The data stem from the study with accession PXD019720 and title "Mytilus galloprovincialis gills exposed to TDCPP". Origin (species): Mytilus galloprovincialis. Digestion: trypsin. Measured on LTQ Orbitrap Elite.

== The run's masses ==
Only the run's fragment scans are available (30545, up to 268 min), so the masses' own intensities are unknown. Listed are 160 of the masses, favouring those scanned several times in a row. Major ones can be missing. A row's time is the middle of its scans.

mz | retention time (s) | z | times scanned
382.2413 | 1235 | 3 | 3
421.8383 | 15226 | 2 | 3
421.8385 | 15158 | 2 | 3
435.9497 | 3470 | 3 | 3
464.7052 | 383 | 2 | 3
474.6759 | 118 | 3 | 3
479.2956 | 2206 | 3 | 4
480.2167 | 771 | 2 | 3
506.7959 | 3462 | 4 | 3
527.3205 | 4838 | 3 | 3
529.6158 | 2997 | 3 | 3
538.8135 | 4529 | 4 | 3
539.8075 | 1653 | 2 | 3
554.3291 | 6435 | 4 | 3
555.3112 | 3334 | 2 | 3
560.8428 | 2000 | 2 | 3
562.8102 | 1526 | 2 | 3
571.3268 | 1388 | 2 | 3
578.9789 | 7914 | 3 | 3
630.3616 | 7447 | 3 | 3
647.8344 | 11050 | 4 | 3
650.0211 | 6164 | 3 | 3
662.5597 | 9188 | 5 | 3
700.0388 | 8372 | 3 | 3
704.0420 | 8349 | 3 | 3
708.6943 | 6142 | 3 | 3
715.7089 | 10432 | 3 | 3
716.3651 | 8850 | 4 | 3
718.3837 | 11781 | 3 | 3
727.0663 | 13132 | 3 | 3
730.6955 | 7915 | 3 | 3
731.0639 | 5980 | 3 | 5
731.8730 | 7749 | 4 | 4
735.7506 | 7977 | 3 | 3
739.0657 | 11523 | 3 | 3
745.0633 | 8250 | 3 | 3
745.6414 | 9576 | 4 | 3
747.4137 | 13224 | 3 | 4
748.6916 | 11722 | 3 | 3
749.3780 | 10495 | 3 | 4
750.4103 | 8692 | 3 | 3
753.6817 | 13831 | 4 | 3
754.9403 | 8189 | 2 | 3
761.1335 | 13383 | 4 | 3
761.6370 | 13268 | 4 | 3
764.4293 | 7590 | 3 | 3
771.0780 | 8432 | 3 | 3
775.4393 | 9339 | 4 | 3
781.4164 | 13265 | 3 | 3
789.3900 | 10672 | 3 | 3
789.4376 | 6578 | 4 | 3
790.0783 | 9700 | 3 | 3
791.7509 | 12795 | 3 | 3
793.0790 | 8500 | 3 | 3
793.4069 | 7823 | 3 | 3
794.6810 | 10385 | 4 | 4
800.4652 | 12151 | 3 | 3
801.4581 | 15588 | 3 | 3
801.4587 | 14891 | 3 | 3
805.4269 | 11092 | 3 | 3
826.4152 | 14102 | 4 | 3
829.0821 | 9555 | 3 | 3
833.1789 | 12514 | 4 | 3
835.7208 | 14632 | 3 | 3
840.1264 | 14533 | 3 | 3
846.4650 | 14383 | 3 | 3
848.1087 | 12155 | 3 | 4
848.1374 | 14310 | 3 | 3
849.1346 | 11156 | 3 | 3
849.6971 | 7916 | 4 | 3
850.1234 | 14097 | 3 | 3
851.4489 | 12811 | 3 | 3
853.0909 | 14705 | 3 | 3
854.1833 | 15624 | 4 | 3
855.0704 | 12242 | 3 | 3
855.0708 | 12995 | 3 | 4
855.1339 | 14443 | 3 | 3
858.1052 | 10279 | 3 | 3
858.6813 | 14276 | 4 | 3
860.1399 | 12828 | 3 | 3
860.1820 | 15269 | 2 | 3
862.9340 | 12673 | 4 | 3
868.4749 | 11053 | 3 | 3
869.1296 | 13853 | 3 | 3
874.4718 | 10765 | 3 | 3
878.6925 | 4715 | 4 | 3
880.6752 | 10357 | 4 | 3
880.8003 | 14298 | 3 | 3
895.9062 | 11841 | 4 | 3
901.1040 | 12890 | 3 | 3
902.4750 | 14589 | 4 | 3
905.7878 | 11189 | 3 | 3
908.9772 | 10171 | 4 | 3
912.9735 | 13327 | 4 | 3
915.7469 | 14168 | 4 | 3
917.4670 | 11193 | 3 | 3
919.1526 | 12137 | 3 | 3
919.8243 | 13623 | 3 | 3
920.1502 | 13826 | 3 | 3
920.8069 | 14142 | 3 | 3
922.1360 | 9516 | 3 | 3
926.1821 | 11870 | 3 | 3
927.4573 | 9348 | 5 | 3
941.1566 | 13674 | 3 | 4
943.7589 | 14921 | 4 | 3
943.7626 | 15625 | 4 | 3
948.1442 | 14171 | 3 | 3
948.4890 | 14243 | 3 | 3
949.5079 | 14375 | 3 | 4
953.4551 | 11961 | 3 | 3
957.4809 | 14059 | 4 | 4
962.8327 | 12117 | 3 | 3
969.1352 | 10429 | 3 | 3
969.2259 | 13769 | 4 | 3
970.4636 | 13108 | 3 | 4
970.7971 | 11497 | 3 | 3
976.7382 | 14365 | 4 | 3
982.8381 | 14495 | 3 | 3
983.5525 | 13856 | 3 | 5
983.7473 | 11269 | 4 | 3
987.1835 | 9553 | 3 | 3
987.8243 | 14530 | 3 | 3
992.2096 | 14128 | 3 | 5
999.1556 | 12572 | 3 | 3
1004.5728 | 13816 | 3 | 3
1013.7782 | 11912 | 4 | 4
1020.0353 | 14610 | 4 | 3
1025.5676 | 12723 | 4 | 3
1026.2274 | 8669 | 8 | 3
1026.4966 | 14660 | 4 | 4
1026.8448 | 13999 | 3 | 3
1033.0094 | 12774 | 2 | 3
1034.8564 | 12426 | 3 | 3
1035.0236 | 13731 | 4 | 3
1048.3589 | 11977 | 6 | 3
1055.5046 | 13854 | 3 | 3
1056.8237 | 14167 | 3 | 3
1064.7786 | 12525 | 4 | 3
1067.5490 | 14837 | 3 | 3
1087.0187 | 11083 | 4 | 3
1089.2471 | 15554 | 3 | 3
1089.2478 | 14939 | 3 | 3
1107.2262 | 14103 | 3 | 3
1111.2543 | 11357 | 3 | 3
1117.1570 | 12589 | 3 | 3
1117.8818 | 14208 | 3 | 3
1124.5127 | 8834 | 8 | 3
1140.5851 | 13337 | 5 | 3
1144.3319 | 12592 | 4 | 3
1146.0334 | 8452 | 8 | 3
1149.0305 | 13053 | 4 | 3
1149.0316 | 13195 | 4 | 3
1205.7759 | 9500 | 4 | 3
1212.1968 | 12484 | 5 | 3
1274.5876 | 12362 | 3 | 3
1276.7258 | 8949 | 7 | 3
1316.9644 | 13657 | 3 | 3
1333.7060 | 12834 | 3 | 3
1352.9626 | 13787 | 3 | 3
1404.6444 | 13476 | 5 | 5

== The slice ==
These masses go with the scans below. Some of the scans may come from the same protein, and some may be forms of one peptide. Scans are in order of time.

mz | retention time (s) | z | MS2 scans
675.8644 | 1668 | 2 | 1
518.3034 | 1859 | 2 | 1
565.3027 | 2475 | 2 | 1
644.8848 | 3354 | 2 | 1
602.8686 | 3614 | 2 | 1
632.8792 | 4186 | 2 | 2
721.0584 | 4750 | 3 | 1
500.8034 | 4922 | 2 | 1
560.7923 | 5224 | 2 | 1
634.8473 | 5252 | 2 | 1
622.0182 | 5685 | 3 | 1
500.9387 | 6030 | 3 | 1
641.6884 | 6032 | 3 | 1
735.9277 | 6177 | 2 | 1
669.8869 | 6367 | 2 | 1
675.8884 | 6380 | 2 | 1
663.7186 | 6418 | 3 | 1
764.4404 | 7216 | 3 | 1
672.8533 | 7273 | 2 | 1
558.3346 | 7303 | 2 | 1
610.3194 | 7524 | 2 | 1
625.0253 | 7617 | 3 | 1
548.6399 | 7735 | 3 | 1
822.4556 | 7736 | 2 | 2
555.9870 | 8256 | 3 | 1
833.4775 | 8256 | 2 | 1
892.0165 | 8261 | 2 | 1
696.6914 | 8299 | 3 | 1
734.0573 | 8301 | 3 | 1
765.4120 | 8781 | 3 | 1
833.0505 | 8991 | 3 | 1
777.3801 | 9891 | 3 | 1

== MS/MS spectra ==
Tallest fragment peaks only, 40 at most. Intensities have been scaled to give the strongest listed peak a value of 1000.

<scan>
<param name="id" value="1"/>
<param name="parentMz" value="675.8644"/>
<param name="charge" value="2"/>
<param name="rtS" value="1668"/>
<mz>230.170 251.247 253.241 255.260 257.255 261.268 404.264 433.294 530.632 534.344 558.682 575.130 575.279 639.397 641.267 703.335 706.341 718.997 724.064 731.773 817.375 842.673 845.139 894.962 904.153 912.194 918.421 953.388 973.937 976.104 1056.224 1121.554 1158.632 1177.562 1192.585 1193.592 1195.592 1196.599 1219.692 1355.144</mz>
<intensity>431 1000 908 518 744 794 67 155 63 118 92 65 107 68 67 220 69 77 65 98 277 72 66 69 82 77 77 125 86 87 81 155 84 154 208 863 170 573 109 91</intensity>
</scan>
Fragment assignments: 230.170 -> intact tag | 817.375 -> b5 | 703.335 -> b4 | 433.294 -> y2 | 534.344 -> y3 | 575.279 -> b3 | 918.421 -> b6
Candidate: [+229.1629]-GC[+57.0215]QQNTGK[+229.1629]
Confidence in the match: 90%
Protein: Uncharacterized protein (MGAL_10B047392, A0A8B6GAU5)

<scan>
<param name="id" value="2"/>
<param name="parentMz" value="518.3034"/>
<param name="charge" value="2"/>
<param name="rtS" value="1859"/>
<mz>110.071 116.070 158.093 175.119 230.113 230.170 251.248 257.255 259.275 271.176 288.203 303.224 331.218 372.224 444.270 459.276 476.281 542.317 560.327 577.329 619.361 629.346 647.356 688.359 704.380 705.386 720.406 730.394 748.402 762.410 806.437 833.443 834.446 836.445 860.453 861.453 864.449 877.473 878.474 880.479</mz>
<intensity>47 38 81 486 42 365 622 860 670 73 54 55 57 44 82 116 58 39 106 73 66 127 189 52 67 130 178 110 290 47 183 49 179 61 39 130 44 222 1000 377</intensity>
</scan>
Fragment assignments: 175.119 -> y1 | 230.170 -> intact tag | 748.402 -> b5 | 647.356 -> b4 | 720.406 -> a5 | 705.386 -> y6 | 629.346 -> b4-H2O | 459.276 -> b2 | 730.394 -> b5-H2O | 560.327 -> b3 | 158.093 -> y1-NH3 | 271.176 -> y2-NH3 | 577.329 -> y5 | 619.361 -> a4 | 476.281 -> y4 | 331.218 -> b1 | 303.224 -> a1 | 288.203 -> y2 | 688.359 -> y6-NH3 | 372.224 -> y3-NH3 | 542.317 -> b3-H2O
Candidate: [+229.1629]-TQTSTLR
Confidence in the match: 95%
Protein: Ig-like domain-containing protein (MGAL_10B006191, A0A8B6BVF8)

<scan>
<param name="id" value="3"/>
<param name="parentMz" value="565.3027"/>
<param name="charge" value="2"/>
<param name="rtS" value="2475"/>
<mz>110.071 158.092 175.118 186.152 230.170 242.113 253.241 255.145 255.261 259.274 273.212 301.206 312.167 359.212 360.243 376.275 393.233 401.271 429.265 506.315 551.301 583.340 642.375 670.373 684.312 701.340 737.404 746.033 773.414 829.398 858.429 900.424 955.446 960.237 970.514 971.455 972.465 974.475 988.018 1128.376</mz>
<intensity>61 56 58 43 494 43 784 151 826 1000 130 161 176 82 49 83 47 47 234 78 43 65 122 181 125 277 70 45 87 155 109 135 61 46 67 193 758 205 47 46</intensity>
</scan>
Fragment assignments: 230.170 -> intact tag | 701.340 -> y7 | 429.265 -> b2 | 670.373 -> b5 | 312.167 -> y3-NH3 | 301.206 -> b1 | 829.398 -> y8 | 255.145 -> y2-NH3 | 273.212 -> a1 | 684.312 -> y7-NH3 | 642.375 -> a5 | 858.429 -> b7 | 583.340 -> b4 | 175.118 -> y1 | 158.092 -> y1-NH3 | 401.271 -> a2 | 242.113 -> internal PGS
Candidate: [+229.1629]-AQPGSMGPR
Confidence in the match: 99%
Protein: VWFA domain-containing protein (MGAL_10B006586, A0A8B6GEK1)

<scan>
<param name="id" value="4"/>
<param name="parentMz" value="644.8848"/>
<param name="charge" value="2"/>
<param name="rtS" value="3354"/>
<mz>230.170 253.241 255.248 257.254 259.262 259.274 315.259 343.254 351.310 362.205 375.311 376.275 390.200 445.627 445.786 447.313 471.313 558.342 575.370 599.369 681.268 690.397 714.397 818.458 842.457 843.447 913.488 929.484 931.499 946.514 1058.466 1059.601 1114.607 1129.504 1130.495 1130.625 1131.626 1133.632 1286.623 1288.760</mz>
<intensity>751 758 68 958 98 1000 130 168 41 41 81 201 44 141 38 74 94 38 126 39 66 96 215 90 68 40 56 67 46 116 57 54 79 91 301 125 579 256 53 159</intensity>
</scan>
Fragment assignments: 230.170 -> intact tag | 714.397 -> b4 | 376.275 -> y1 | 343.254 -> b1 | 1288.760 -> prec | 315.259 -> a1 | 575.370 -> y3 | 946.514 -> y6 | 690.397 -> y4 | 471.313 -> b2 | 818.458 -> y5 | 447.313 -> y2 | 842.457 -> b5 | 929.484 -> y6-NH3 | 913.488 -> b6 | 599.369 -> b3 | 558.342 -> y3-NH3
Candidate: [+229.1629]-LQQDQAK[+229.1629]
Confidence in the match: 99%
Protein: Tyrosine-protein kinase (MGAL_10B049255, A0A8B6GCL8)

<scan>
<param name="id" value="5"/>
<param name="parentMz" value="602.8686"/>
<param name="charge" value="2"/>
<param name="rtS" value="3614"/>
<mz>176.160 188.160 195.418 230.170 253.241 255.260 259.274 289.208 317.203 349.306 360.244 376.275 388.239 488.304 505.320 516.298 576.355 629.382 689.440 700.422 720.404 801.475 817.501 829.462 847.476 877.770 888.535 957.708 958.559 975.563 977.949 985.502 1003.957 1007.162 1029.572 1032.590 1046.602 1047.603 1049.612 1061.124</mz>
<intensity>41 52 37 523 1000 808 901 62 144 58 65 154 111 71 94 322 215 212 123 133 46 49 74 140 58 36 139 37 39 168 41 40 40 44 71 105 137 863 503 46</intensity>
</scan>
Fragment assignments: 230.170 -> intact tag | 516.298 -> b3 | 576.355 -> y3 | 629.382 -> b4 | 376.275 -> y1 | 317.203 -> b1 | 829.462 -> b6 | 888.535 -> y6 | 700.422 -> b5 | 689.440 -> y4 | 388.239 -> b2 | 505.320 -> y2 | 817.501 -> y5 | 488.304 -> a3 | 360.244 -> a2 | 289.208 -> a1
Candidate: [+229.1629]-SAQIAEK[+229.1629]
Confidence in the match: 99%
Protein: Meiosis-specific nuclear structural protein 1 (MGAL_10B002829, A0A8B6FQY4)

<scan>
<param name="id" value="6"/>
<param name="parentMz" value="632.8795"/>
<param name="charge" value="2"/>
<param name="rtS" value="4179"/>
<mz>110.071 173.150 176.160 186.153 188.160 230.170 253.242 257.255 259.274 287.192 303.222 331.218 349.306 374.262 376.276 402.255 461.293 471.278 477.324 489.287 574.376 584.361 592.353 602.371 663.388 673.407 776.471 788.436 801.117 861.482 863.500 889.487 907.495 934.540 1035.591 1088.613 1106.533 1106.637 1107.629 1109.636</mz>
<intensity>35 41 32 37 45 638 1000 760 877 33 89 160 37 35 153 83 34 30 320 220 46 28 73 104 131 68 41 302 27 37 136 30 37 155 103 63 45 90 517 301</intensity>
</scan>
Fragment assignments: 230.170 -> intact tag | 477.324 -> y2 | 788.436 -> b6 | 489.287 -> b3 | 331.218 -> b1 | 934.540 -> y7 | 376.276 -> y1 | 863.500 -> y6 | 663.388 -> y4 | 602.371 -> b4 | 303.222 -> a1 | 402.255 -> b2 | 592.353 -> y3 | 673.407 -> b5 | 574.376 -> a4 | 776.471 -> y5 | 861.482 -> a7 | 374.262 -> a2 | 461.293 -> a3 | 889.487 -> b7 | 471.278 -> b3-H2O | 584.361 -> b4-H2O
Candidate: [+229.1629]-TASIADTK[+229.1629]
Confidence in the match: 99%
Protein: Cilia- and flagella-associated protein 251 (MGAL_10B054401, A0A8B6G5Z8)

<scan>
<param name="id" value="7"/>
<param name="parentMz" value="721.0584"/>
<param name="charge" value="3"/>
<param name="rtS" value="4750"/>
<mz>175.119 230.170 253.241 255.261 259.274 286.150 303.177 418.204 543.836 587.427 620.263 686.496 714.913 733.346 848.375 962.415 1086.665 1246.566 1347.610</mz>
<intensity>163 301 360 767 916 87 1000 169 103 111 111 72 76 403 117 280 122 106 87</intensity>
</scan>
Fragment assignments: 303.177 -> y2 | 733.346 -> y6 | 230.170 -> intact tag | 962.415 -> y8 | 418.204 -> y3 | 175.119 -> y1 | 1086.665 -> b6 | 848.375 -> y7 | 620.263 -> y5 | 587.427 -> b1 | 1246.566 -> y11 | 543.836 -> b6++ | 1347.610 -> y12 | 286.150 -> y2-NH3 | 714.913 -> b9++ | 686.496 -> b2
Candidate: [+229.1629]-K[+229.1629]VQTGNINDLSDDQR
Confidence in the match: 99%
Protein: phenylalanine--tRNA ligase (MGAL_10B027960, A0A8B6EBF2)

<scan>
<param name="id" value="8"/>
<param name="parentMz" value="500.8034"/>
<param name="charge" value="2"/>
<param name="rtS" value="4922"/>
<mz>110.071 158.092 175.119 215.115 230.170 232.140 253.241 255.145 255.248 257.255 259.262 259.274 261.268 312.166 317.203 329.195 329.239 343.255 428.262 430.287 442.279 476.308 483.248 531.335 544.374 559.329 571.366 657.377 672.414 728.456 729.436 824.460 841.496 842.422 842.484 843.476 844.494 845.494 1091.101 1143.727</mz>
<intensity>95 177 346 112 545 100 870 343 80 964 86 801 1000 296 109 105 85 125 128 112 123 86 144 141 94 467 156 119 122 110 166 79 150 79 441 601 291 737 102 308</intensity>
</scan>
Fragment assignments: 230.170 -> intact tag | 559.329 -> b3 | 175.119 -> y1 | 255.145 -> y2-NH3 | 312.166 -> y3-NH3 | 158.092 -> y1-NH3 | 729.436 -> b5 | 531.335 -> a3 | 442.279 -> y4 | 672.414 -> b4 | 430.287 -> b2 | 317.203 -> b1 | 329.195 -> y3
Candidate: [+229.1629]-SIELGPR
Confidence in the match: 99%
Protein: SURF1-like protein (MGAL_10B028899, A0A8B6D316)

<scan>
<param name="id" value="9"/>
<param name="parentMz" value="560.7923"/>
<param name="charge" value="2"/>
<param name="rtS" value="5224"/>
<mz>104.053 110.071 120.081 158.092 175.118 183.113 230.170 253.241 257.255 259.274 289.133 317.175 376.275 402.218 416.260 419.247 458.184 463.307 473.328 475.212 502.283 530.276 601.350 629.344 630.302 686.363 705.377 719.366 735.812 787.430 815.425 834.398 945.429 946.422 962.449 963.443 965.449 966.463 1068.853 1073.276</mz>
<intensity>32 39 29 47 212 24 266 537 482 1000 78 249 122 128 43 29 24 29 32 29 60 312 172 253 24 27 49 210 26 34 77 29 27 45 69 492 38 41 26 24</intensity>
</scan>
Fragment assignments: 530.276 -> b3 | 230.170 -> intact tag | 629.344 -> b4 | 175.118 -> y1 | 719.366 -> y5 | 601.350 -> a4 | 402.218 -> b2 | 289.133 -> y2-NH3 | 815.425 -> b5 | 502.283 -> a3 | 158.092 -> y1-NH3 | 787.430 -> a5 | 104.053 -> Imm-M | 475.212 -> y3-NH3 | 834.398 -> y6
Candidate: [+229.1629]-GDQVWMR
Confidence in the match: 99%
Protein: Putative C1q domain containing protein MgC1q15 (MgC1q15, F0V452)

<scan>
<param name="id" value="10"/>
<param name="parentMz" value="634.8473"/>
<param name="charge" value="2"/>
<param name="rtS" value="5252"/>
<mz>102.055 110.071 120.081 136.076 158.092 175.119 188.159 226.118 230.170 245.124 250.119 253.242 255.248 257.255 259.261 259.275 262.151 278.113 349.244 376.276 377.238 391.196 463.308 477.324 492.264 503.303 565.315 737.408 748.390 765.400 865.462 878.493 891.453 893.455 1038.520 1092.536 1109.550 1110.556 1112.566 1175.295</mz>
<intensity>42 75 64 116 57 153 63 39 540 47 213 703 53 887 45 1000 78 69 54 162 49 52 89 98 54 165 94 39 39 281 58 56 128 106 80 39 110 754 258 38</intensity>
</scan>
Fragment assignments: 230.170 -> intact tag | 765.400 -> b5 | 175.119 -> y1 | 891.453 -> y8 | 893.455 -> b6 | 565.315 -> b3 | 262.151 -> y2 | 120.081 -> Imm-F | 865.462 -> a6 | 158.092 -> y1-NH3 | 349.244 -> a1 | 377.238 -> b1 | 245.124 -> y2-NH3 | 102.055 -> Imm-E | 737.408 -> a5
Candidate: [+229.1629]-FSTAEQLSR at M+1
Confidence in the match: 99%
Protein: Dystonin (MGAL_10B065686, A0A8B6GZS7)

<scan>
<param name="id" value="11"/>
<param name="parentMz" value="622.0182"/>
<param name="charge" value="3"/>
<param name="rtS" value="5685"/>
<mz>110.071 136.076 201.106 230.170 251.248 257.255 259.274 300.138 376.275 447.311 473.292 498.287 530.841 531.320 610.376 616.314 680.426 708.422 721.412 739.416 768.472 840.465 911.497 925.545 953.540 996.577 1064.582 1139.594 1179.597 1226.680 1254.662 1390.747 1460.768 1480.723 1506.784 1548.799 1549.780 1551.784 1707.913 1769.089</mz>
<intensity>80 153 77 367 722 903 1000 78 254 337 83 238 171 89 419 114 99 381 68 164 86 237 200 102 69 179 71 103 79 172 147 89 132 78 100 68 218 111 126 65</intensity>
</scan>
Fragment assignments: 610.376 -> y3 | 708.422 -> b4-NH3 | 230.170 -> intact tag | 447.311 -> y2 | 376.275 -> y1 | 498.287 -> b2-NH3 | 840.465 -> y5 | 911.497 -> y6 | 1226.680 -> a9 | 739.416 -> y4 | 136.076 -> Imm-Y | 1254.662 -> b9 | 1139.594 -> y8 | 925.545 -> a6 | 300.138 -> internal PMA | 953.540 -> b6 | 721.412 -> y4-H2O
Candidate: [+229.1629]-ERPLPMATEYAK[+229.1629]
Confidence in the match: 99%
Protein: PARP-type domain-containing protein (MGAL_10B084903, A0A8B6FDX7)

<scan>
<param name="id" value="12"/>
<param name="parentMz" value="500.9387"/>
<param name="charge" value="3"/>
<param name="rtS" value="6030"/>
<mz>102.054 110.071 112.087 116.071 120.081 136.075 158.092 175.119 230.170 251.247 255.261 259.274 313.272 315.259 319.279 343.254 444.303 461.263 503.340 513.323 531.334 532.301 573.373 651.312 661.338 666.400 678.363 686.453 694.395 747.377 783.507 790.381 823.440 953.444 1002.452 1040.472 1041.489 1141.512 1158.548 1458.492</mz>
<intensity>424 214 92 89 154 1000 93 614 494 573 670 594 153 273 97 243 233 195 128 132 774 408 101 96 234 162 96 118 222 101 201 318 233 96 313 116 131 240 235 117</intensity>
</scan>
Fragment assignments: 136.075 -> Imm-Y | 531.334 -> b3 | 175.119 -> y1 | 230.170 -> intact tag | 102.054 -> Imm-E | 532.301 -> y4-NH3 | 790.381 -> y6-NH3 | 315.259 -> a1 | 343.254 -> b1 | 1141.512 -> y9-NH3 | 1158.548 -> y9 | 661.338 -> y5-NH3 | 823.440 -> b5 | 444.303 -> b2 | 694.395 -> b4 | 461.263 -> y3-NH3 | 666.400 -> a4 | 120.081 -> Imm-F | 513.323 -> b3-H2O | 503.340 -> a3 | 1040.472 -> y8-NH3 | 953.444 -> y7-NH3 | 678.363 -> y5 | 158.092 -> y1-NH3 | 112.087 -> Imm-R-NH3
Candidate: [+229.1629]-ITSYEEAFRR
Confidence in the match: 99%
Protein: ODAD1 central coiled coil region domain-containing protein (MGAL_10B011298, A0A8B6CX54)

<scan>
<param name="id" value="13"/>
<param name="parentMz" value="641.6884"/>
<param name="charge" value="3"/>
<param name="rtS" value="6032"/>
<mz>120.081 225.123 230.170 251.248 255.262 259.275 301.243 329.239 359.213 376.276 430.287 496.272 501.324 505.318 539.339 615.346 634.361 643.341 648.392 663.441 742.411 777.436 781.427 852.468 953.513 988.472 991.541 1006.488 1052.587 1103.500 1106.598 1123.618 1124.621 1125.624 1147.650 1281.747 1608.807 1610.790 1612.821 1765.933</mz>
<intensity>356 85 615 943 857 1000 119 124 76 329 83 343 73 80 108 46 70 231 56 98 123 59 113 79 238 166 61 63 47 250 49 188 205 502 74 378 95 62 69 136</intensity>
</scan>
Fragment assignments: 230.170 -> intact tag | 120.081 -> Imm-F | 496.272 -> b2 | 376.276 -> y1 | 643.341 -> b3 | 1124.621 -> b8-H2O M+1 | 1123.618 -> b8-H2O | 742.411 -> b4 | 539.339 -> y2 | 359.213 -> b1 | 615.346 -> a3
Candidate: [+229.1629]-EHFVLTANDQYK[+229.1629]
Confidence in the match: 90%
Protein: Cilia- and flagella-associated protein 251 (MGAL_10B054401, A0A8B6G5Z8)

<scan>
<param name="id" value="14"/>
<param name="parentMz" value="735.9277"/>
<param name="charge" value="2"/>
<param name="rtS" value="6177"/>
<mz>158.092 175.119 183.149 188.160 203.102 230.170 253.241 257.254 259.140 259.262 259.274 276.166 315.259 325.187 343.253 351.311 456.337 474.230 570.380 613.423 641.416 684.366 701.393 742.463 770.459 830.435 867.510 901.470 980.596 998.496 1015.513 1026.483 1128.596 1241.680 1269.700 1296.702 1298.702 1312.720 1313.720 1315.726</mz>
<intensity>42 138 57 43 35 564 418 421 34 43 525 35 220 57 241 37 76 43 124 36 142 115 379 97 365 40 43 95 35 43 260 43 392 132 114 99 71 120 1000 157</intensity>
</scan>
Fragment assignments: 230.170 -> intact tag | 1128.596 -> y10 | 701.393 -> y6 | 770.459 -> b5 | 1015.513 -> y9 | 343.253 -> b1 | 315.259 -> a1 | 641.416 -> b4 | 175.119 -> y1 | 570.380 -> b3 | 684.366 -> y6-NH3 | 742.463 -> a5 | 901.470 -> y8 | 456.337 -> b2 | 325.187 -> internal PIN | 998.496 -> y9-NH3 | 474.230 -> y4-NH3 | 867.510 -> b6 | 158.092 -> y1-NH3 | 830.435 -> y7 | 613.423 -> a4 | 980.596 -> b7 | 203.102 -> internal TT | 276.166 -> y2 | 259.140 -> y2-NH3
Candidate: [+229.1629]-IINAEPINTTR
Confidence in the match: 99%
Protein: phenylalanine--tRNA ligase (MGAL_10B027960, A0A8B6EBF2)

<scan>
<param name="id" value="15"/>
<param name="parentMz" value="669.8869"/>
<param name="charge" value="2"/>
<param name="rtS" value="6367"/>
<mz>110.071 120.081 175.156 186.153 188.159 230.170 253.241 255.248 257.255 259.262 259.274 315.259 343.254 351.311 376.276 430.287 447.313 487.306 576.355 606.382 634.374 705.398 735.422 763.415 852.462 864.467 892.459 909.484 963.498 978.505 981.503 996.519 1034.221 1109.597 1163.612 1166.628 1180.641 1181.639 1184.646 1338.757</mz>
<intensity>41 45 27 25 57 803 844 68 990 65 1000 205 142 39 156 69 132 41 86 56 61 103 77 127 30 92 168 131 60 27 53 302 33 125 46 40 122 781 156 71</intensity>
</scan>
Fragment assignments: 230.170 -> intact tag | 996.519 -> y7 | 315.259 -> a1 | 892.459 -> b6 | 376.276 -> y1 | 343.254 -> b1 | 447.313 -> y2 | 909.484 -> y6 | 763.415 -> b5 | 705.398 -> y4 | 864.467 -> a6 | 576.355 -> y3 | 735.422 -> a5 | 1338.757 -> prec | 430.287 -> b2 | 634.374 -> b4 | 963.498 -> b7 | 606.382 -> a4 | 120.081 -> Imm-F | 487.306 -> b3 | 852.462 -> y5 | 978.505 -> y7-H2O
Candidate: [+229.1629]-ISGFEEAK[+229.1629]
Confidence in the match: 99%
Protein: Serine/threonine-protein phosphatase (MGAL_10B038442, A0A8B6EP96)

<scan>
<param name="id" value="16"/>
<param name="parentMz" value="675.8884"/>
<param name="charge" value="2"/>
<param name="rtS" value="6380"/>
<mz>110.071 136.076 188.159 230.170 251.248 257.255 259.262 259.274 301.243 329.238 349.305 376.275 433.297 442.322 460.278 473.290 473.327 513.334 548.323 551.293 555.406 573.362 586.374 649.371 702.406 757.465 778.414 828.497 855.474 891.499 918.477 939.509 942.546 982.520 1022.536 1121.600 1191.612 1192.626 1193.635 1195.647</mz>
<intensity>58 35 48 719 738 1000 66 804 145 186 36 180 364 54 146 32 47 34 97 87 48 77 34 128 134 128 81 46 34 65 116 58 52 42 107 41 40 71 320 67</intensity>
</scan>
Fragment assignments: 230.170 -> intact tag | 433.297 -> y2 | 329.238 -> b1 | 376.275 -> y1 | 460.278 -> b2 | 301.243 -> a1 | 702.406 -> b4 | 649.371 -> y4 | 918.477 -> b6 | 1022.536 -> y7 | 548.323 -> y3 | 778.414 -> y5 | 573.362 -> b3 | 891.499 -> y6
Candidate: [+229.1629]-VMLETN[+0.9840]GK[+229.1629]
Confidence in the match: 99%
Protein: Prostaglandin reductase 1 (MGAL_10B049295, A0A8B6GK88)

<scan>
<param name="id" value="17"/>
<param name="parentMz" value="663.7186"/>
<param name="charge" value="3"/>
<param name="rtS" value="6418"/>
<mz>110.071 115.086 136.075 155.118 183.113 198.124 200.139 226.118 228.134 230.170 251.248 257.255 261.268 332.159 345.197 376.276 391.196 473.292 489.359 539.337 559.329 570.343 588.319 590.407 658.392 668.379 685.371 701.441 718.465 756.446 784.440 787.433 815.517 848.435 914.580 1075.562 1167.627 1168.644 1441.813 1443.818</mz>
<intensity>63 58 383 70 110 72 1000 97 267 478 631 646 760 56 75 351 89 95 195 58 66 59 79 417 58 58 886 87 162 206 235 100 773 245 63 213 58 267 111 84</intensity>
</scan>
Fragment assignments: 200.139 -> a2 | 685.371 -> internal PDK[+229.1629]D | 815.517 -> y5 | 230.170 -> intact tag | 590.407 -> y3 | 136.075 -> Imm-Y | 376.276 -> y1 | 228.134 -> b2 | 784.440 -> internal PDK[+229.1629]DV | 1075.562 -> b7 | 489.359 -> y2 | 718.465 -> y4 | 226.118 -> internal PQ | 473.292 -> internal DK[+229.1629] | 391.196 -> b3 | 701.441 -> y4-NH3 | 588.319 -> internal DK[+229.1629]D | 198.124 -> internal PQ-CO | 914.580 -> y6 | 570.343 -> internal PDK[+229.1629]
Candidate: NLYPDK[+229.1629]DVPQTLK[+229.1629]
Confidence in the match: 99%
Protein: Eukaryotic translation initiation factor 3 subunit E (MGAL_10B018328, A0A8B6E095)

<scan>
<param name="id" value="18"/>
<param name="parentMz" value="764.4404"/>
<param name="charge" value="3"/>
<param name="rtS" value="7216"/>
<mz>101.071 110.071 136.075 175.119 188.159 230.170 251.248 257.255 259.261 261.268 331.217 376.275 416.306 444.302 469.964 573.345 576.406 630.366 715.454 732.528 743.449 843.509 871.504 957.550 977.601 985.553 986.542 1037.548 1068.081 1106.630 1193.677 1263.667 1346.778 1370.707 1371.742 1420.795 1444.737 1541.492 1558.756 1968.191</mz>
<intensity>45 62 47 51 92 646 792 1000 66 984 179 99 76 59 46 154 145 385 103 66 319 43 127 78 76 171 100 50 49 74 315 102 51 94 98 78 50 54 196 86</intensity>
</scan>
Fragment assignments: 230.170 -> intact tag | 630.366 -> b4 | 743.449 -> b5 | 1193.677 -> y6 | 1558.756 -> b12 | 331.217 -> b1 | 985.553 -> b7 | 573.345 -> b3 | 871.504 -> b6 | 715.454 -> a5 | 376.275 -> y1 | 1420.795 -> y8 | 957.550 -> a7 | 416.306 -> a2 | 977.601 -> y4 | 1106.630 -> y5 | 444.302 -> b2 | 101.071 -> Imm-Q | 843.509 -> a6
Candidate: [+229.1629]-TLEGLQNLSEEDK[+229.1629]K[+229.1629]
Confidence in the match: 99%
Protein: VWFA domain-containing protein (MGAL_10B006586, A0A8B6GEK1)

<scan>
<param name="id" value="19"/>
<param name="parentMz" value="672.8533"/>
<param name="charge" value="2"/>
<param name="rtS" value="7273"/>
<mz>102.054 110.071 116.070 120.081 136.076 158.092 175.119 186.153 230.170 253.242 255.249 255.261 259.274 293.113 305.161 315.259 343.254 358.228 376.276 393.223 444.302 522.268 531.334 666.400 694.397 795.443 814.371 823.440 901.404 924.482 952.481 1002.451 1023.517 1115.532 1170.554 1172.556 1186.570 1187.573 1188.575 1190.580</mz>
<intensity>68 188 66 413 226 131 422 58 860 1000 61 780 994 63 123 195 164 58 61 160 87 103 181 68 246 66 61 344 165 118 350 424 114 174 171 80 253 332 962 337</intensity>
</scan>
Compared with scan 12, this peptide measures about 156.10 Da lighter. Recurring here: that scan's b1, b2, b3, b4, b5 and y1. Shifted by that mass: that scan's y5 to 522.268 (y4 here), y9 to 1002.451 (y8 here).
Fragment assignments: 230.170 -> intact tag | 1002.451 -> y8 | 175.119 -> y1 | 120.081 -> Imm-F | 952.481 -> b6 | 823.440 -> b5 | 694.397 -> b4 | 136.076 -> Imm-Y | 315.259 -> a1 | 531.334 -> b3 | 901.404 -> y7 | 343.254 -> b1 | 393.223 -> y3 | 158.092 -> y1-NH3 | 305.161 -> y2-NH3 | 924.482 -> a6 | 1023.517 -> b7 | 522.268 -> y4 | 444.302 -> b2 | 666.400 -> a4 | 102.054 -> Imm-E | 795.443 -> a5 | 814.371 -> y6
Candidate: [+229.1629]-ITSYEEAFR
Confidence in the match: 99%
Protein: ODAD1 central coiled coil region domain-containing protein (MGAL_10B011298, A0A8B6CX54)

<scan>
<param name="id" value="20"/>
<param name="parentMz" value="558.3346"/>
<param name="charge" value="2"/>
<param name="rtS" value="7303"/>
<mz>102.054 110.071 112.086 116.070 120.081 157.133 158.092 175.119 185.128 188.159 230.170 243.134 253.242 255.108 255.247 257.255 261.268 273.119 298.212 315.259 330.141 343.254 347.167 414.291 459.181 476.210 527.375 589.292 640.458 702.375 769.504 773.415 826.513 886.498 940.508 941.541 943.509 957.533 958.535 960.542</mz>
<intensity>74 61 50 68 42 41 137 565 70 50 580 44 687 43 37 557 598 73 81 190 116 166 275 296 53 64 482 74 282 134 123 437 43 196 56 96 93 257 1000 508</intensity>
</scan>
Fragment assignments: 230.170 -> intact tag | 175.119 -> y1 | 527.375 -> b3 | 773.415 -> y7 | 414.291 -> b2 | 640.458 -> b4 | 347.167 -> y3 | 315.259 -> a1 | 343.254 -> b1 | 158.092 -> y1-NH3 | 702.375 -> y6 | 769.504 -> b5 | 330.141 -> y3-NH3 | 941.541 -> b7 | 298.212 -> internal ALL | 589.292 -> y5 | 102.054 -> Imm-E | 273.119 -> y2-NH3 | 185.128 -> internal AL | 476.210 -> y4 | 459.181 -> y4-NH3 | 112.086 -> Imm-R-NH3 | 243.134 -> internal LE | 157.133 -> internal AL-CO
Candidate: [+229.1629]-IALLEGDR
Confidence in the match: 99%
Protein: ODAD1 central coiled coil region domain-containing protein (MGAL_10B011298, A0A8B6CX54)

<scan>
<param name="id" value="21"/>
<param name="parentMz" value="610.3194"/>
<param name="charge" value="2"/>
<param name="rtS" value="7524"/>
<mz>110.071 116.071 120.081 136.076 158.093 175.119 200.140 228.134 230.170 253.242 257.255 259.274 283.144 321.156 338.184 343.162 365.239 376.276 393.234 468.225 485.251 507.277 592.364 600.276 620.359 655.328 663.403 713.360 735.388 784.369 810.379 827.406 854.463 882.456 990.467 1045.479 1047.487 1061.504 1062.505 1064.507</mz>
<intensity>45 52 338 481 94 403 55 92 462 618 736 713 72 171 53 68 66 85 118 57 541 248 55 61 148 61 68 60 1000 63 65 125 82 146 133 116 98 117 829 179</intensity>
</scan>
Fragment assignments: 735.388 -> b4 | 485.251 -> y3 | 136.076 -> Imm-Y | 230.170 -> intact tag | 175.119 -> y1 | 120.081 -> Imm-F | 507.277 -> b2 | 321.156 -> y2-NH3 | 620.359 -> b3 | 882.456 -> b5 | 827.406 -> y6 | 393.234 -> b1 | 158.093 -> y1-NH3 | 228.134 -> internal NL | 854.463 -> a5 | 343.162 -> internal NLD | 365.239 -> a1 | 810.379 -> y6-NH3 | 600.276 -> y4 | 713.360 -> y5 | 468.225 -> y3-NH3 | 200.140 -> internal NL-CO | 592.364 -> a3 | 338.184 -> y2
Candidate: [+229.1629]-YNLDFYR
Confidence in the match: 99%
Protein: GDP-L-fucose synthase (MGAL_10B027456, A0A8B6CCQ1)

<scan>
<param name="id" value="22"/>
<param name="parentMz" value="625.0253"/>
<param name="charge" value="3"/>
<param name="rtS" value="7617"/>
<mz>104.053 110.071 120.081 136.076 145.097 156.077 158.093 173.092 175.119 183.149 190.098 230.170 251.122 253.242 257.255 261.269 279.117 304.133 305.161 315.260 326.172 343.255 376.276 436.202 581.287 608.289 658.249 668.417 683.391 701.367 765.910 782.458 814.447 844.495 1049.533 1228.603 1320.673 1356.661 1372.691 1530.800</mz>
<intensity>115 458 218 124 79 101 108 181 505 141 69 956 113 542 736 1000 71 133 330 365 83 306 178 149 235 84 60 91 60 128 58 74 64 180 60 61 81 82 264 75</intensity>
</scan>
Fragment assignments: 230.170 -> intact tag | 175.119 -> y1 | 315.260 -> a1 | 343.255 -> b1 | 158.093 -> y1-NH3 | 668.417 -> b4 | 1320.673 -> y9 | 1530.800 -> y11 | 1228.603 -> b9 | 765.910 -> y11++
Candidate: [+229.1629]-IPIDC[+57.0215]GDIDIK[+229.1629]R
Confidence in the match: 90%
Protein: Fibrinogen-related protein 3 (FREP3, E6ZCD5)

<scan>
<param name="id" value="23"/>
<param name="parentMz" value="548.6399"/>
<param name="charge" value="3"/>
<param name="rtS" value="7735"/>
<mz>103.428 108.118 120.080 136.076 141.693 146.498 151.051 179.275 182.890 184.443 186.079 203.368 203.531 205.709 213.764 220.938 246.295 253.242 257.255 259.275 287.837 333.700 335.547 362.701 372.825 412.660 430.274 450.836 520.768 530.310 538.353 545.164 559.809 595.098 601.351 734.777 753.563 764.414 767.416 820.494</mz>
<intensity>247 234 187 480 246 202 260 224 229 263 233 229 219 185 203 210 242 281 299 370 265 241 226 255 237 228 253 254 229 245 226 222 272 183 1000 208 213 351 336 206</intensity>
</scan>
Fragment assignments: 601.351 -> b4 | 136.076 -> Imm-Y | 764.414 -> b5 | 767.416 -> y4 | 530.310 -> b3 | 120.080 -> Imm-F
Candidate: [+229.1629]-ATQAYIEDFK[+229.1629]
Confidence in the match: 90%
Protein: Meiosis-specific nuclear structural protein 1 (MGAL_10B002829, A0A8B6FQY4)

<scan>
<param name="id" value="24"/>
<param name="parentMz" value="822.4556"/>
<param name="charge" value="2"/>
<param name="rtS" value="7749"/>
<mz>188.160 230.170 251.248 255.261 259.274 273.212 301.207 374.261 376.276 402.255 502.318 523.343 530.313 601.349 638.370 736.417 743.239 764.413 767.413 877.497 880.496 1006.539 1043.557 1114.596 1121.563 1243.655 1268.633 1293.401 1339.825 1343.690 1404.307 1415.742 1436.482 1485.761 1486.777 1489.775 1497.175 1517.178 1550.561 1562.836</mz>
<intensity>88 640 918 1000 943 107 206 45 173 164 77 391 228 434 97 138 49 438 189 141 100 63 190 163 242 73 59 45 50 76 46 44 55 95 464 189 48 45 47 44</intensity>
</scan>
The same neutral mass as scan 23, in a different charge state and at about the same time. Shared peaks include scan 23's b3, b4, b5 and y4.
Fragment assignments: 230.170 -> intact tag | 764.413 -> b5 | 601.349 -> b4 | 523.343 -> y2 | 1121.563 -> b8 | 530.313 -> b3 | 301.207 -> b1 | 1043.557 -> y6 | 767.413 -> y4 | 376.276 -> y1 | 402.255 -> b2 | 1114.596 -> y7 | 877.497 -> b6 | 736.417 -> a5 | 273.212 -> a1 | 880.496 -> y5 | 638.370 -> y3 | 502.318 -> a3 | 1343.690 -> y9 | 1006.539 -> b7 | 1268.633 -> b9 | 374.261 -> a2
Candidate: [+229.1629]-ATQAYIEDFK[+229.1629]
Confidence in the match: 99%
Protein: Meiosis-specific nuclear structural protein 1 (MGAL_10B002829, A0A8B6FQY4)

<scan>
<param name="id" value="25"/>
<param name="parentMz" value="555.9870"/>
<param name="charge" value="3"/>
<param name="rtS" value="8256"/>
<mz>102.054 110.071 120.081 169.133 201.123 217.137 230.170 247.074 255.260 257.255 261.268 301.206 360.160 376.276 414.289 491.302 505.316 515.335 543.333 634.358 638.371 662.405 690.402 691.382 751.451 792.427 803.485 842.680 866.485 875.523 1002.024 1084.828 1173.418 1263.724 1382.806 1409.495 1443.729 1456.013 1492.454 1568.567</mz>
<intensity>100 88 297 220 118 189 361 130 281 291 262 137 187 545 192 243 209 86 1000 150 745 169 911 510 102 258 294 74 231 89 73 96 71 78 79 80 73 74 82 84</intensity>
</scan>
Fragment assignments: 543.333 -> b3 | 690.402 -> b4 | 376.276 -> y1 | 691.382 -> y4 | 230.170 -> intact tag | 120.081 -> Imm-F | 803.485 -> b5 | 792.427 -> y5 | 505.316 -> y2 | 414.289 -> b2 | 662.405 -> a4 | 634.358 -> y3 | 301.206 -> b1 | 102.054 -> Imm-E | 515.335 -> a3
Candidate: [+229.1629]-AIEFIATGEEK[+229.1629]
Confidence in the match: 99%
Protein: GDP-L-fucose synthase (MGAL_10B027456, A0A8B6CCQ1)

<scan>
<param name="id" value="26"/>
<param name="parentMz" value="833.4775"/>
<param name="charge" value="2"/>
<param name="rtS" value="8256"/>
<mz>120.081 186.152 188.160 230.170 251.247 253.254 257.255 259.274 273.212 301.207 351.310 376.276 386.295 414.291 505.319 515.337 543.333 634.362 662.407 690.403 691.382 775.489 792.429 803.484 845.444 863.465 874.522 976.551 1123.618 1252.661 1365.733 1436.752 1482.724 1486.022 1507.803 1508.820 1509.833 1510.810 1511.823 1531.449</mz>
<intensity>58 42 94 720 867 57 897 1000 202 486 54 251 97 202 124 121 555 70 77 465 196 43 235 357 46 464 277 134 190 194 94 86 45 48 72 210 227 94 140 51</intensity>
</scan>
Same neutral mass as scan 25, in a different charge state and at about the same time. The peaks in common include scan 25's b3, b4, b5, y1, y2, y3, y4 and y5.
Fragment assignments: 230.170 -> intact tag | 543.333 -> b3 | 301.207 -> b1 | 690.403 -> b4 | 863.465 -> y6 | 803.484 -> b5 | 874.522 -> b6 | 376.276 -> y1 | 792.429 -> y5 | 414.291 -> b2 | 273.212 -> a1 | 691.382 -> y4 | 1252.661 -> y9 | 1123.618 -> y8 | 976.551 -> y7 | 505.319 -> y2 | 515.337 -> a3 | 386.295 -> a2 | 1365.733 -> y10 | 662.407 -> a4 | 634.362 -> y3 | 120.081 -> Imm-F | 775.489 -> a5
Candidate: [+229.1629]-AIEFIATGEEK[+229.1629]
Confidence in the match: 99%
Protein: GDP-L-fucose synthase (MGAL_10B027456, A0A8B6CCQ1)

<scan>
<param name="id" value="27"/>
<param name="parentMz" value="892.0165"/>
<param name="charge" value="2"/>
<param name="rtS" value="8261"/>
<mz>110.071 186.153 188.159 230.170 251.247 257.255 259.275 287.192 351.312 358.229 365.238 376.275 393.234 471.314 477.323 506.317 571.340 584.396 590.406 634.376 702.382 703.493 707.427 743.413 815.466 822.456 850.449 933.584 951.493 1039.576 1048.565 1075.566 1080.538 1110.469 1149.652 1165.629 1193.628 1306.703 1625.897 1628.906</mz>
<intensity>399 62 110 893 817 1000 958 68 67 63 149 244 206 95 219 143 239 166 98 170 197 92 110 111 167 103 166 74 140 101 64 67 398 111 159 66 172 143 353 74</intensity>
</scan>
Fragment assignments: 230.170 -> intact tag | 1080.538 -> b7 | 376.275 -> y1 | 477.323 -> y2 | 393.234 -> b1 | 1193.628 -> b8 | 634.376 -> b3 | 850.449 -> b5 | 1149.652 -> y8 | 365.238 -> a1 | 1306.703 -> b9 | 506.317 -> b2 | 951.493 -> b6 | 822.456 -> a5 | 590.406 -> y3 | 703.493 -> y4 | 933.584 -> y6 | 1165.629 -> a8
Candidate: [+229.1629]-YLQSETELITK[+229.1629]
Confidence in the match: 99%
Protein: Eukaryotic translation initiation factor 3 subunit E (MGAL_10B018328, A0A8B6E095)

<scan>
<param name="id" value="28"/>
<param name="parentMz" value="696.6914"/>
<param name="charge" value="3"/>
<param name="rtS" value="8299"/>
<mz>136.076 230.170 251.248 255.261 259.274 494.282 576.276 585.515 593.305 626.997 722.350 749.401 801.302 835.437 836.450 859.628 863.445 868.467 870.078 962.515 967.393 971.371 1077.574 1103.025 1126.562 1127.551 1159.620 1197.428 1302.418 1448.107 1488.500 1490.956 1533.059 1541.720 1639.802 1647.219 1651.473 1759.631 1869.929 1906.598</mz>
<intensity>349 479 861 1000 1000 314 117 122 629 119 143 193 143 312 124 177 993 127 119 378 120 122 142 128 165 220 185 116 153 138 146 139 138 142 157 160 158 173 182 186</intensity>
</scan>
Fragment assignments: 863.445 -> b6 | 593.305 -> y5 | 230.170 -> intact tag | 962.515 -> b7 | 136.076 -> Imm-Y | 494.282 -> b2 | 835.437 -> y7 | 749.401 -> b5 | 1126.562 -> y9 | 722.350 -> y6 | 576.276 -> y5-NH3
Candidate: [+229.1629]-YTPTGNVYQIEPSSFR
Confidence in the match: 90%
Protein: Beta-hexosaminidase (MGAL_10B046843, A0A8B6FAD1)

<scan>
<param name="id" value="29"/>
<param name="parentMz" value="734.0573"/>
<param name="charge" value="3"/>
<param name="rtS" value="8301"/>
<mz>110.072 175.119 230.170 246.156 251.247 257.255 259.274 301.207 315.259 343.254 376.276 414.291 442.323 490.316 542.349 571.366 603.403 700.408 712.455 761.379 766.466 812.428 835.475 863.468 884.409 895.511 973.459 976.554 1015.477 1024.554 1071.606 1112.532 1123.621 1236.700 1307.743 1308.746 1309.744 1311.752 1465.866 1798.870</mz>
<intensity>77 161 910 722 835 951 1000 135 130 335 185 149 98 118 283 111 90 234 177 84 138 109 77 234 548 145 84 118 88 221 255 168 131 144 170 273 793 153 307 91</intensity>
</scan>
Fragment assignments: 230.170 -> intact tag | 246.156 -> y2 | 542.349 -> b3 | 1071.606 -> b8 | 712.455 -> b5 | 1112.532 -> y10-NH3 | 175.119 -> y1 | 414.291 -> b2 | 301.207 -> b1 | 1015.477 -> y9-NH3 | 761.379 -> y7
Candidate: [+229.1629]-AIQIGMLDPDRGEITDAR
Confidence in the match: 90%
Protein: Dystonin (MGAL_10B065686, A0A8B6GZS7)
Another precursor seems to contribute: [+229.1629]-LVEEYLNK[+229.1629] (2+, m/z 733.44): 376.276 -> y1 | 442.323 -> b2 | 490.316 -> y2 | 571.366 -> b3 | 603.403 -> y3 | 700.408 -> b4 | 766.466 -> y4 | 863.468 -> b5 | 895.511 -> y5 | 976.554 -> b6 | 1024.554 -> y6 | 1123.621 -> y7

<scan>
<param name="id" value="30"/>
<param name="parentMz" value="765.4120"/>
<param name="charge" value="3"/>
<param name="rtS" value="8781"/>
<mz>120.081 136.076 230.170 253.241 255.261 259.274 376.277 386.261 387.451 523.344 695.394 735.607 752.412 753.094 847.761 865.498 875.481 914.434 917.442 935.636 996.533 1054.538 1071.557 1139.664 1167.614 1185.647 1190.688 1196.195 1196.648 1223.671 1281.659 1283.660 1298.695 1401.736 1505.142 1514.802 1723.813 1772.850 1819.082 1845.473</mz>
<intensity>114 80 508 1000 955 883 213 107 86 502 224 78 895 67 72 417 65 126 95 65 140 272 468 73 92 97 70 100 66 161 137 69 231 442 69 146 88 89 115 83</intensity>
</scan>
Fragment assignments: 752.412 -> y5 | 230.170 -> intact tag | 523.344 -> y2 | 1071.557 -> b8 | 865.498 -> y6 | 1054.538 -> b8-NH3 | 1298.695 -> b10 | 695.394 -> y4 | 376.277 -> y1 | 1223.671 -> y9 | 996.533 -> y7 | 1281.659 -> b10-NH3 | 120.081 -> Imm-F | 386.261 -> b2 | 1167.614 -> b9-NH3
Candidate: [+229.1629]-GVIRDEGDLNMLGGDFK[+229.1629]
Confidence in the match: 99%
Protein: Meiosis-specific nuclear structural protein 1 (MGAL_10B002829, A0A8B6FQY4)

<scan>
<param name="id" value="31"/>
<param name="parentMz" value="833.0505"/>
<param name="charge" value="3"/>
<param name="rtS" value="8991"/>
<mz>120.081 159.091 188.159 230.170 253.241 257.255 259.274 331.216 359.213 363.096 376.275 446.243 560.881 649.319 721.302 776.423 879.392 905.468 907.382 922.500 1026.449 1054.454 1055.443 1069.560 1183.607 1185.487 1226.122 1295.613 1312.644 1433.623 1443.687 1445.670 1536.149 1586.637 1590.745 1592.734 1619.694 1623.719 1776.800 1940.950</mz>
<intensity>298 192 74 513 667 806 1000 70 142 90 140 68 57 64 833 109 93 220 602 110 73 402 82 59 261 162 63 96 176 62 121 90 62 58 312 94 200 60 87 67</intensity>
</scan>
Fragment assignments: 721.302 -> b4 | 907.382 -> b5 | 230.170 -> intact tag | 1054.454 -> b6 | 1590.745 -> y10 | 120.081 -> Imm-F | 1183.607 -> y7 | 905.468 -> y5-NH3 | 159.091 -> Imm-W | 1312.644 -> y8 | 1185.487 -> b7 | 359.213 -> b1 | 376.275 -> y1 | 1443.687 -> y9 | 922.500 -> y5 | 776.423 -> y4-NH3 | 1295.613 -> y8-NH3 | 363.096 -> internal SC[+57.0215]D | 1026.449 -> y13++ | 331.216 -> a1 | 446.243 -> b2 | 1069.560 -> y6
Candidate: [+229.1629]-ESC[+57.0215]DWFMENFETC[+57.0215]RK[+229.1629]
Confidence in the match: 99%
Protein: GDP-L-fucose synthase (MGAL_10B027456, A0A8B6CCQ1)

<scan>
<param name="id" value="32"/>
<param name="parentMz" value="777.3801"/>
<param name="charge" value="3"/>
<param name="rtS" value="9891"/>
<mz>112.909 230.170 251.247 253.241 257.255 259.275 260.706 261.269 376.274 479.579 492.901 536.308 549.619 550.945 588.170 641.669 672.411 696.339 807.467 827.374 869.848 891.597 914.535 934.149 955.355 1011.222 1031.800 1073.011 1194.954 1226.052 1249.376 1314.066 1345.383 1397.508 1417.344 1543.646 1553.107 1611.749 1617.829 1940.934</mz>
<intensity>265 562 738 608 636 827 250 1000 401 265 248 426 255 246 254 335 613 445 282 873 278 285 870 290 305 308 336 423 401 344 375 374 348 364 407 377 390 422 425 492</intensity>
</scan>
Fragment assignments: 827.374 -> y4 | 914.535 -> b6 | 672.411 -> b4 | 230.170 -> intact tag | 696.339 -> y3 | 536.308 -> y2 | 376.274 -> y1
Candidate: [+229.1629]-LIDTLEC[+57.0215]TNDVMC[+57.0215]C[+57.0215]K[+229.1629]
Confidence in the match: 90%
Protein: Uncharacterized protein (MGAL_10B022933, A0A8B6BU79)

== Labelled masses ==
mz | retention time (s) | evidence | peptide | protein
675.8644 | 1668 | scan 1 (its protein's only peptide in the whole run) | [+229.1629]-GC[+57.0215]QQNTGK[+229.1629] | Uncharacterized protein (A0A8B6GAU5) (rests on one peptide)
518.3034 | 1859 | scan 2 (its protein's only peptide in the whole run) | [+229.1629]-TQTSTLR | Ig-like domain-containing protein (A0A8B6BVF8) (rests on one peptide)
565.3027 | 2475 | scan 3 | [+229.1629]-AQPGSMGPR | VWFA domain-containing protein (A0A8B6GEK1)
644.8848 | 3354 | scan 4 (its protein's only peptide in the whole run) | [+229.1629]-LQQDQAK[+229.1629] | Tyrosine-protein kinase (A0A8B6GCL8) (rests on one peptide)
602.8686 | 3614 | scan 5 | [+229.1629]-SAQIAEK[+229.1629] | Meiosis-specific nuclear structural protein 1 (A0A8B6FQY4)
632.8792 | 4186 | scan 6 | [+229.1629]-TASIADTK[+229.1629] | Cilia- and flagella-associated protein 251 (A0A8B6G5Z8)
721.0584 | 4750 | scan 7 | [+229.1629]-K[+229.1629]VQTGNINDLSDDQR | phenylalanine--tRNA ligase (A0A8B6EBF2)
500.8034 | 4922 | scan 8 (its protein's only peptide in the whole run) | [+229.1629]-SIELGPR | SURF1-like protein (A0A8B6D316) (rests on one peptide)
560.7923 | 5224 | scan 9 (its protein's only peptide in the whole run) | [+229.1629]-GDQVWMR | MgC1q15 (rests on one peptide)
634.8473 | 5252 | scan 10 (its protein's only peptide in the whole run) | [+229.1629]-FSTAEQLSR at M+1 | Dystonin (A0A8B6GZS7) (rests on one peptide)
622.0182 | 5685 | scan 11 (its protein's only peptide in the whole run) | [+229.1629]-ERPLPMATEYAK[+229.1629] | PARP-type domain-containing protein (A0A8B6FDX7) (rests on one peptide)
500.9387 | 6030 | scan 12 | [+229.1629]-ITSYEEAFRR | ODAD1 central coiled coil region domain-containing protein (A0A8B6CX54)
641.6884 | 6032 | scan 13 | [+229.1629]-EHFVLTANDQYK[+229.1629] | Cilia- and flagella-associated protein 251 (A0A8B6G5Z8)
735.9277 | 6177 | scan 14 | [+229.1629]-IINAEPINTTR | phenylalanine--tRNA ligase (A0A8B6EBF2)
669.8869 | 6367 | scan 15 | [+229.1629]-ISGFEEAK[+229.1629] | Serine/threonine-protein phosphatase (A0A8B6EP96)
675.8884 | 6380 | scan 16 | [+229.1629]-VMLETN[+0.9840]GK[+229.1629] | Prostaglandin reductase 1 (A0A8B6GK88)
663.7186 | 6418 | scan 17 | NLYPDK[+229.1629]DVPQTLK[+229.1629] | Eukaryotic translation initiation factor 3 subunit E (A0A8B6E095)
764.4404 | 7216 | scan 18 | [+229.1629]-TLEGLQNLSEEDK[+229.1629]K[+229.1629] | VWFA domain-containing protein (A0A8B6GEK1)
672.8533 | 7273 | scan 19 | [+229.1629]-ITSYEEAFR | ODAD1 central coiled coil region domain-containing protein (A0A8B6CX54)
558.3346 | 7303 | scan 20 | [+229.1629]-IALLEGDR | ODAD1 central coiled coil region domain-containing protein (A0A8B6CX54)
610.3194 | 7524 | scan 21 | [+229.1629]-YNLDFYR | GDP-L-fucose synthase (A0A8B6CCQ1)
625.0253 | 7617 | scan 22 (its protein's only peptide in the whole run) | [+229.1629]-IPIDC[+57.0215]GDIDIK[+229.1629]R | FREP3 (rests on one peptide)
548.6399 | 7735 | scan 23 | [+229.1629]-ATQAYIEDFK[+229.1629] | Meiosis-specific nuclear structural protein 1 (A0A8B6FQY4)
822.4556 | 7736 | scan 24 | [+229.1629]-ATQAYIEDFK[+229.1629] | Meiosis-specific nuclear structural protein 1 (A0A8B6FQY4)
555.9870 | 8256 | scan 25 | [+229.1629]-AIEFIATGEEK[+229.1629] | GDP-L-fucose synthase (A0A8B6CCQ1)
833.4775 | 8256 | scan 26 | [+229.1629]-AIEFIATGEEK[+229.1629] | GDP-L-fucose synthase (A0A8B6CCQ1)
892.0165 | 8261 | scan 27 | [+229.1629]-YLQSETELITK[+229.1629] | Eukaryotic translation initiation factor 3 subunit E (A0A8B6E095)
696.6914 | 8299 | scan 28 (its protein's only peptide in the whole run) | [+229.1629]-YTPTGNVYQIEPSSFR | Beta-hexosaminidase (A0A8B6FAD1) (rests on one peptide)
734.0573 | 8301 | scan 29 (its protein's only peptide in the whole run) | [+229.1629]-AIQIGMLDPDRGEITDAR | Dystonin (A0A8B6GZS7) (rests on one peptide)
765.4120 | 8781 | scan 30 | [+229.1629]-GVIRDEGDLNMLGGDFK[+229.1629] | Meiosis-specific nuclear structural protein 1 (A0A8B6FQY4)
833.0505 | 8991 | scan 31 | [+229.1629]-ESC[+57.0215]DWFMENFETC[+57.0215]RK[+229.1629] | GDP-L-fucose synthase (A0A8B6CCQ1)
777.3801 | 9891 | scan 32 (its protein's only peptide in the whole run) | [+229.1629]-LIDTLEC[+57.0215]TNDVMC[+57.0215]C[+57.0215]K[+229.1629] | Uncharacterized protein (A0A8B6BU79) (rests on one peptide)

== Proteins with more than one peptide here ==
- Scans 3 and 18: 2 peptides of VWFA domain-containing protein (MGAL_10B006586, A0A8B6GEK1). These scans cover residues 452-460 and 468-481 of its 1241 residues.
- Scans 5, 23, 24 and 30: 3 peptides of Meiosis-specific nuclear structural protein 1 (MGAL_10B002829, A0A8B6FQY4). These scans cover residues 136-142, 275-284 and 501-517 of its 537 residues.
- Scans 6 and 13: 2 peptides of Cilia- and flagella-associated protein 251 (MGAL_10B054401, A0A8B6G5Z8). These scans cover residues 169-176 and 766-777 of its 1086 residues.
- Scans 7 and 14: 2 peptides of phenylalanine--tRNA ligase (MGAL_10B027960, A0A8B6EBF2). These scans cover residues 47-57 and 136-150 of its 496 residues.
- Scans 10 and 29: 2 peptides of Dystonin (MGAL_10B065686, A0A8B6GZS7). These scans cover residues 356-364 and 1811-1828 of its 4918 residues.
- Scans 12, 19 and 20: 3 peptides of ODAD1 central coiled coil region domain-containing protein (MGAL_10B011298, A0A8B6CX54). These scans cover residues 24-31 and 300-309 of its 566 residues.
- Scans 17 and 27: 2 peptides of Eukaryotic translation initiation factor 3 subunit E (MGAL_10B018328, A0A8B6E095). These scans cover residues 60-72 and 84-94 of its 440 residues.
- Scans 21, 25, 26 and 31: 3 peptides of GDP-L-fucose synthase (MGAL_10B027456, A0A8B6CCQ1). These scans cover residues 19-29, 79-85 and 304-318 of its 318 residues.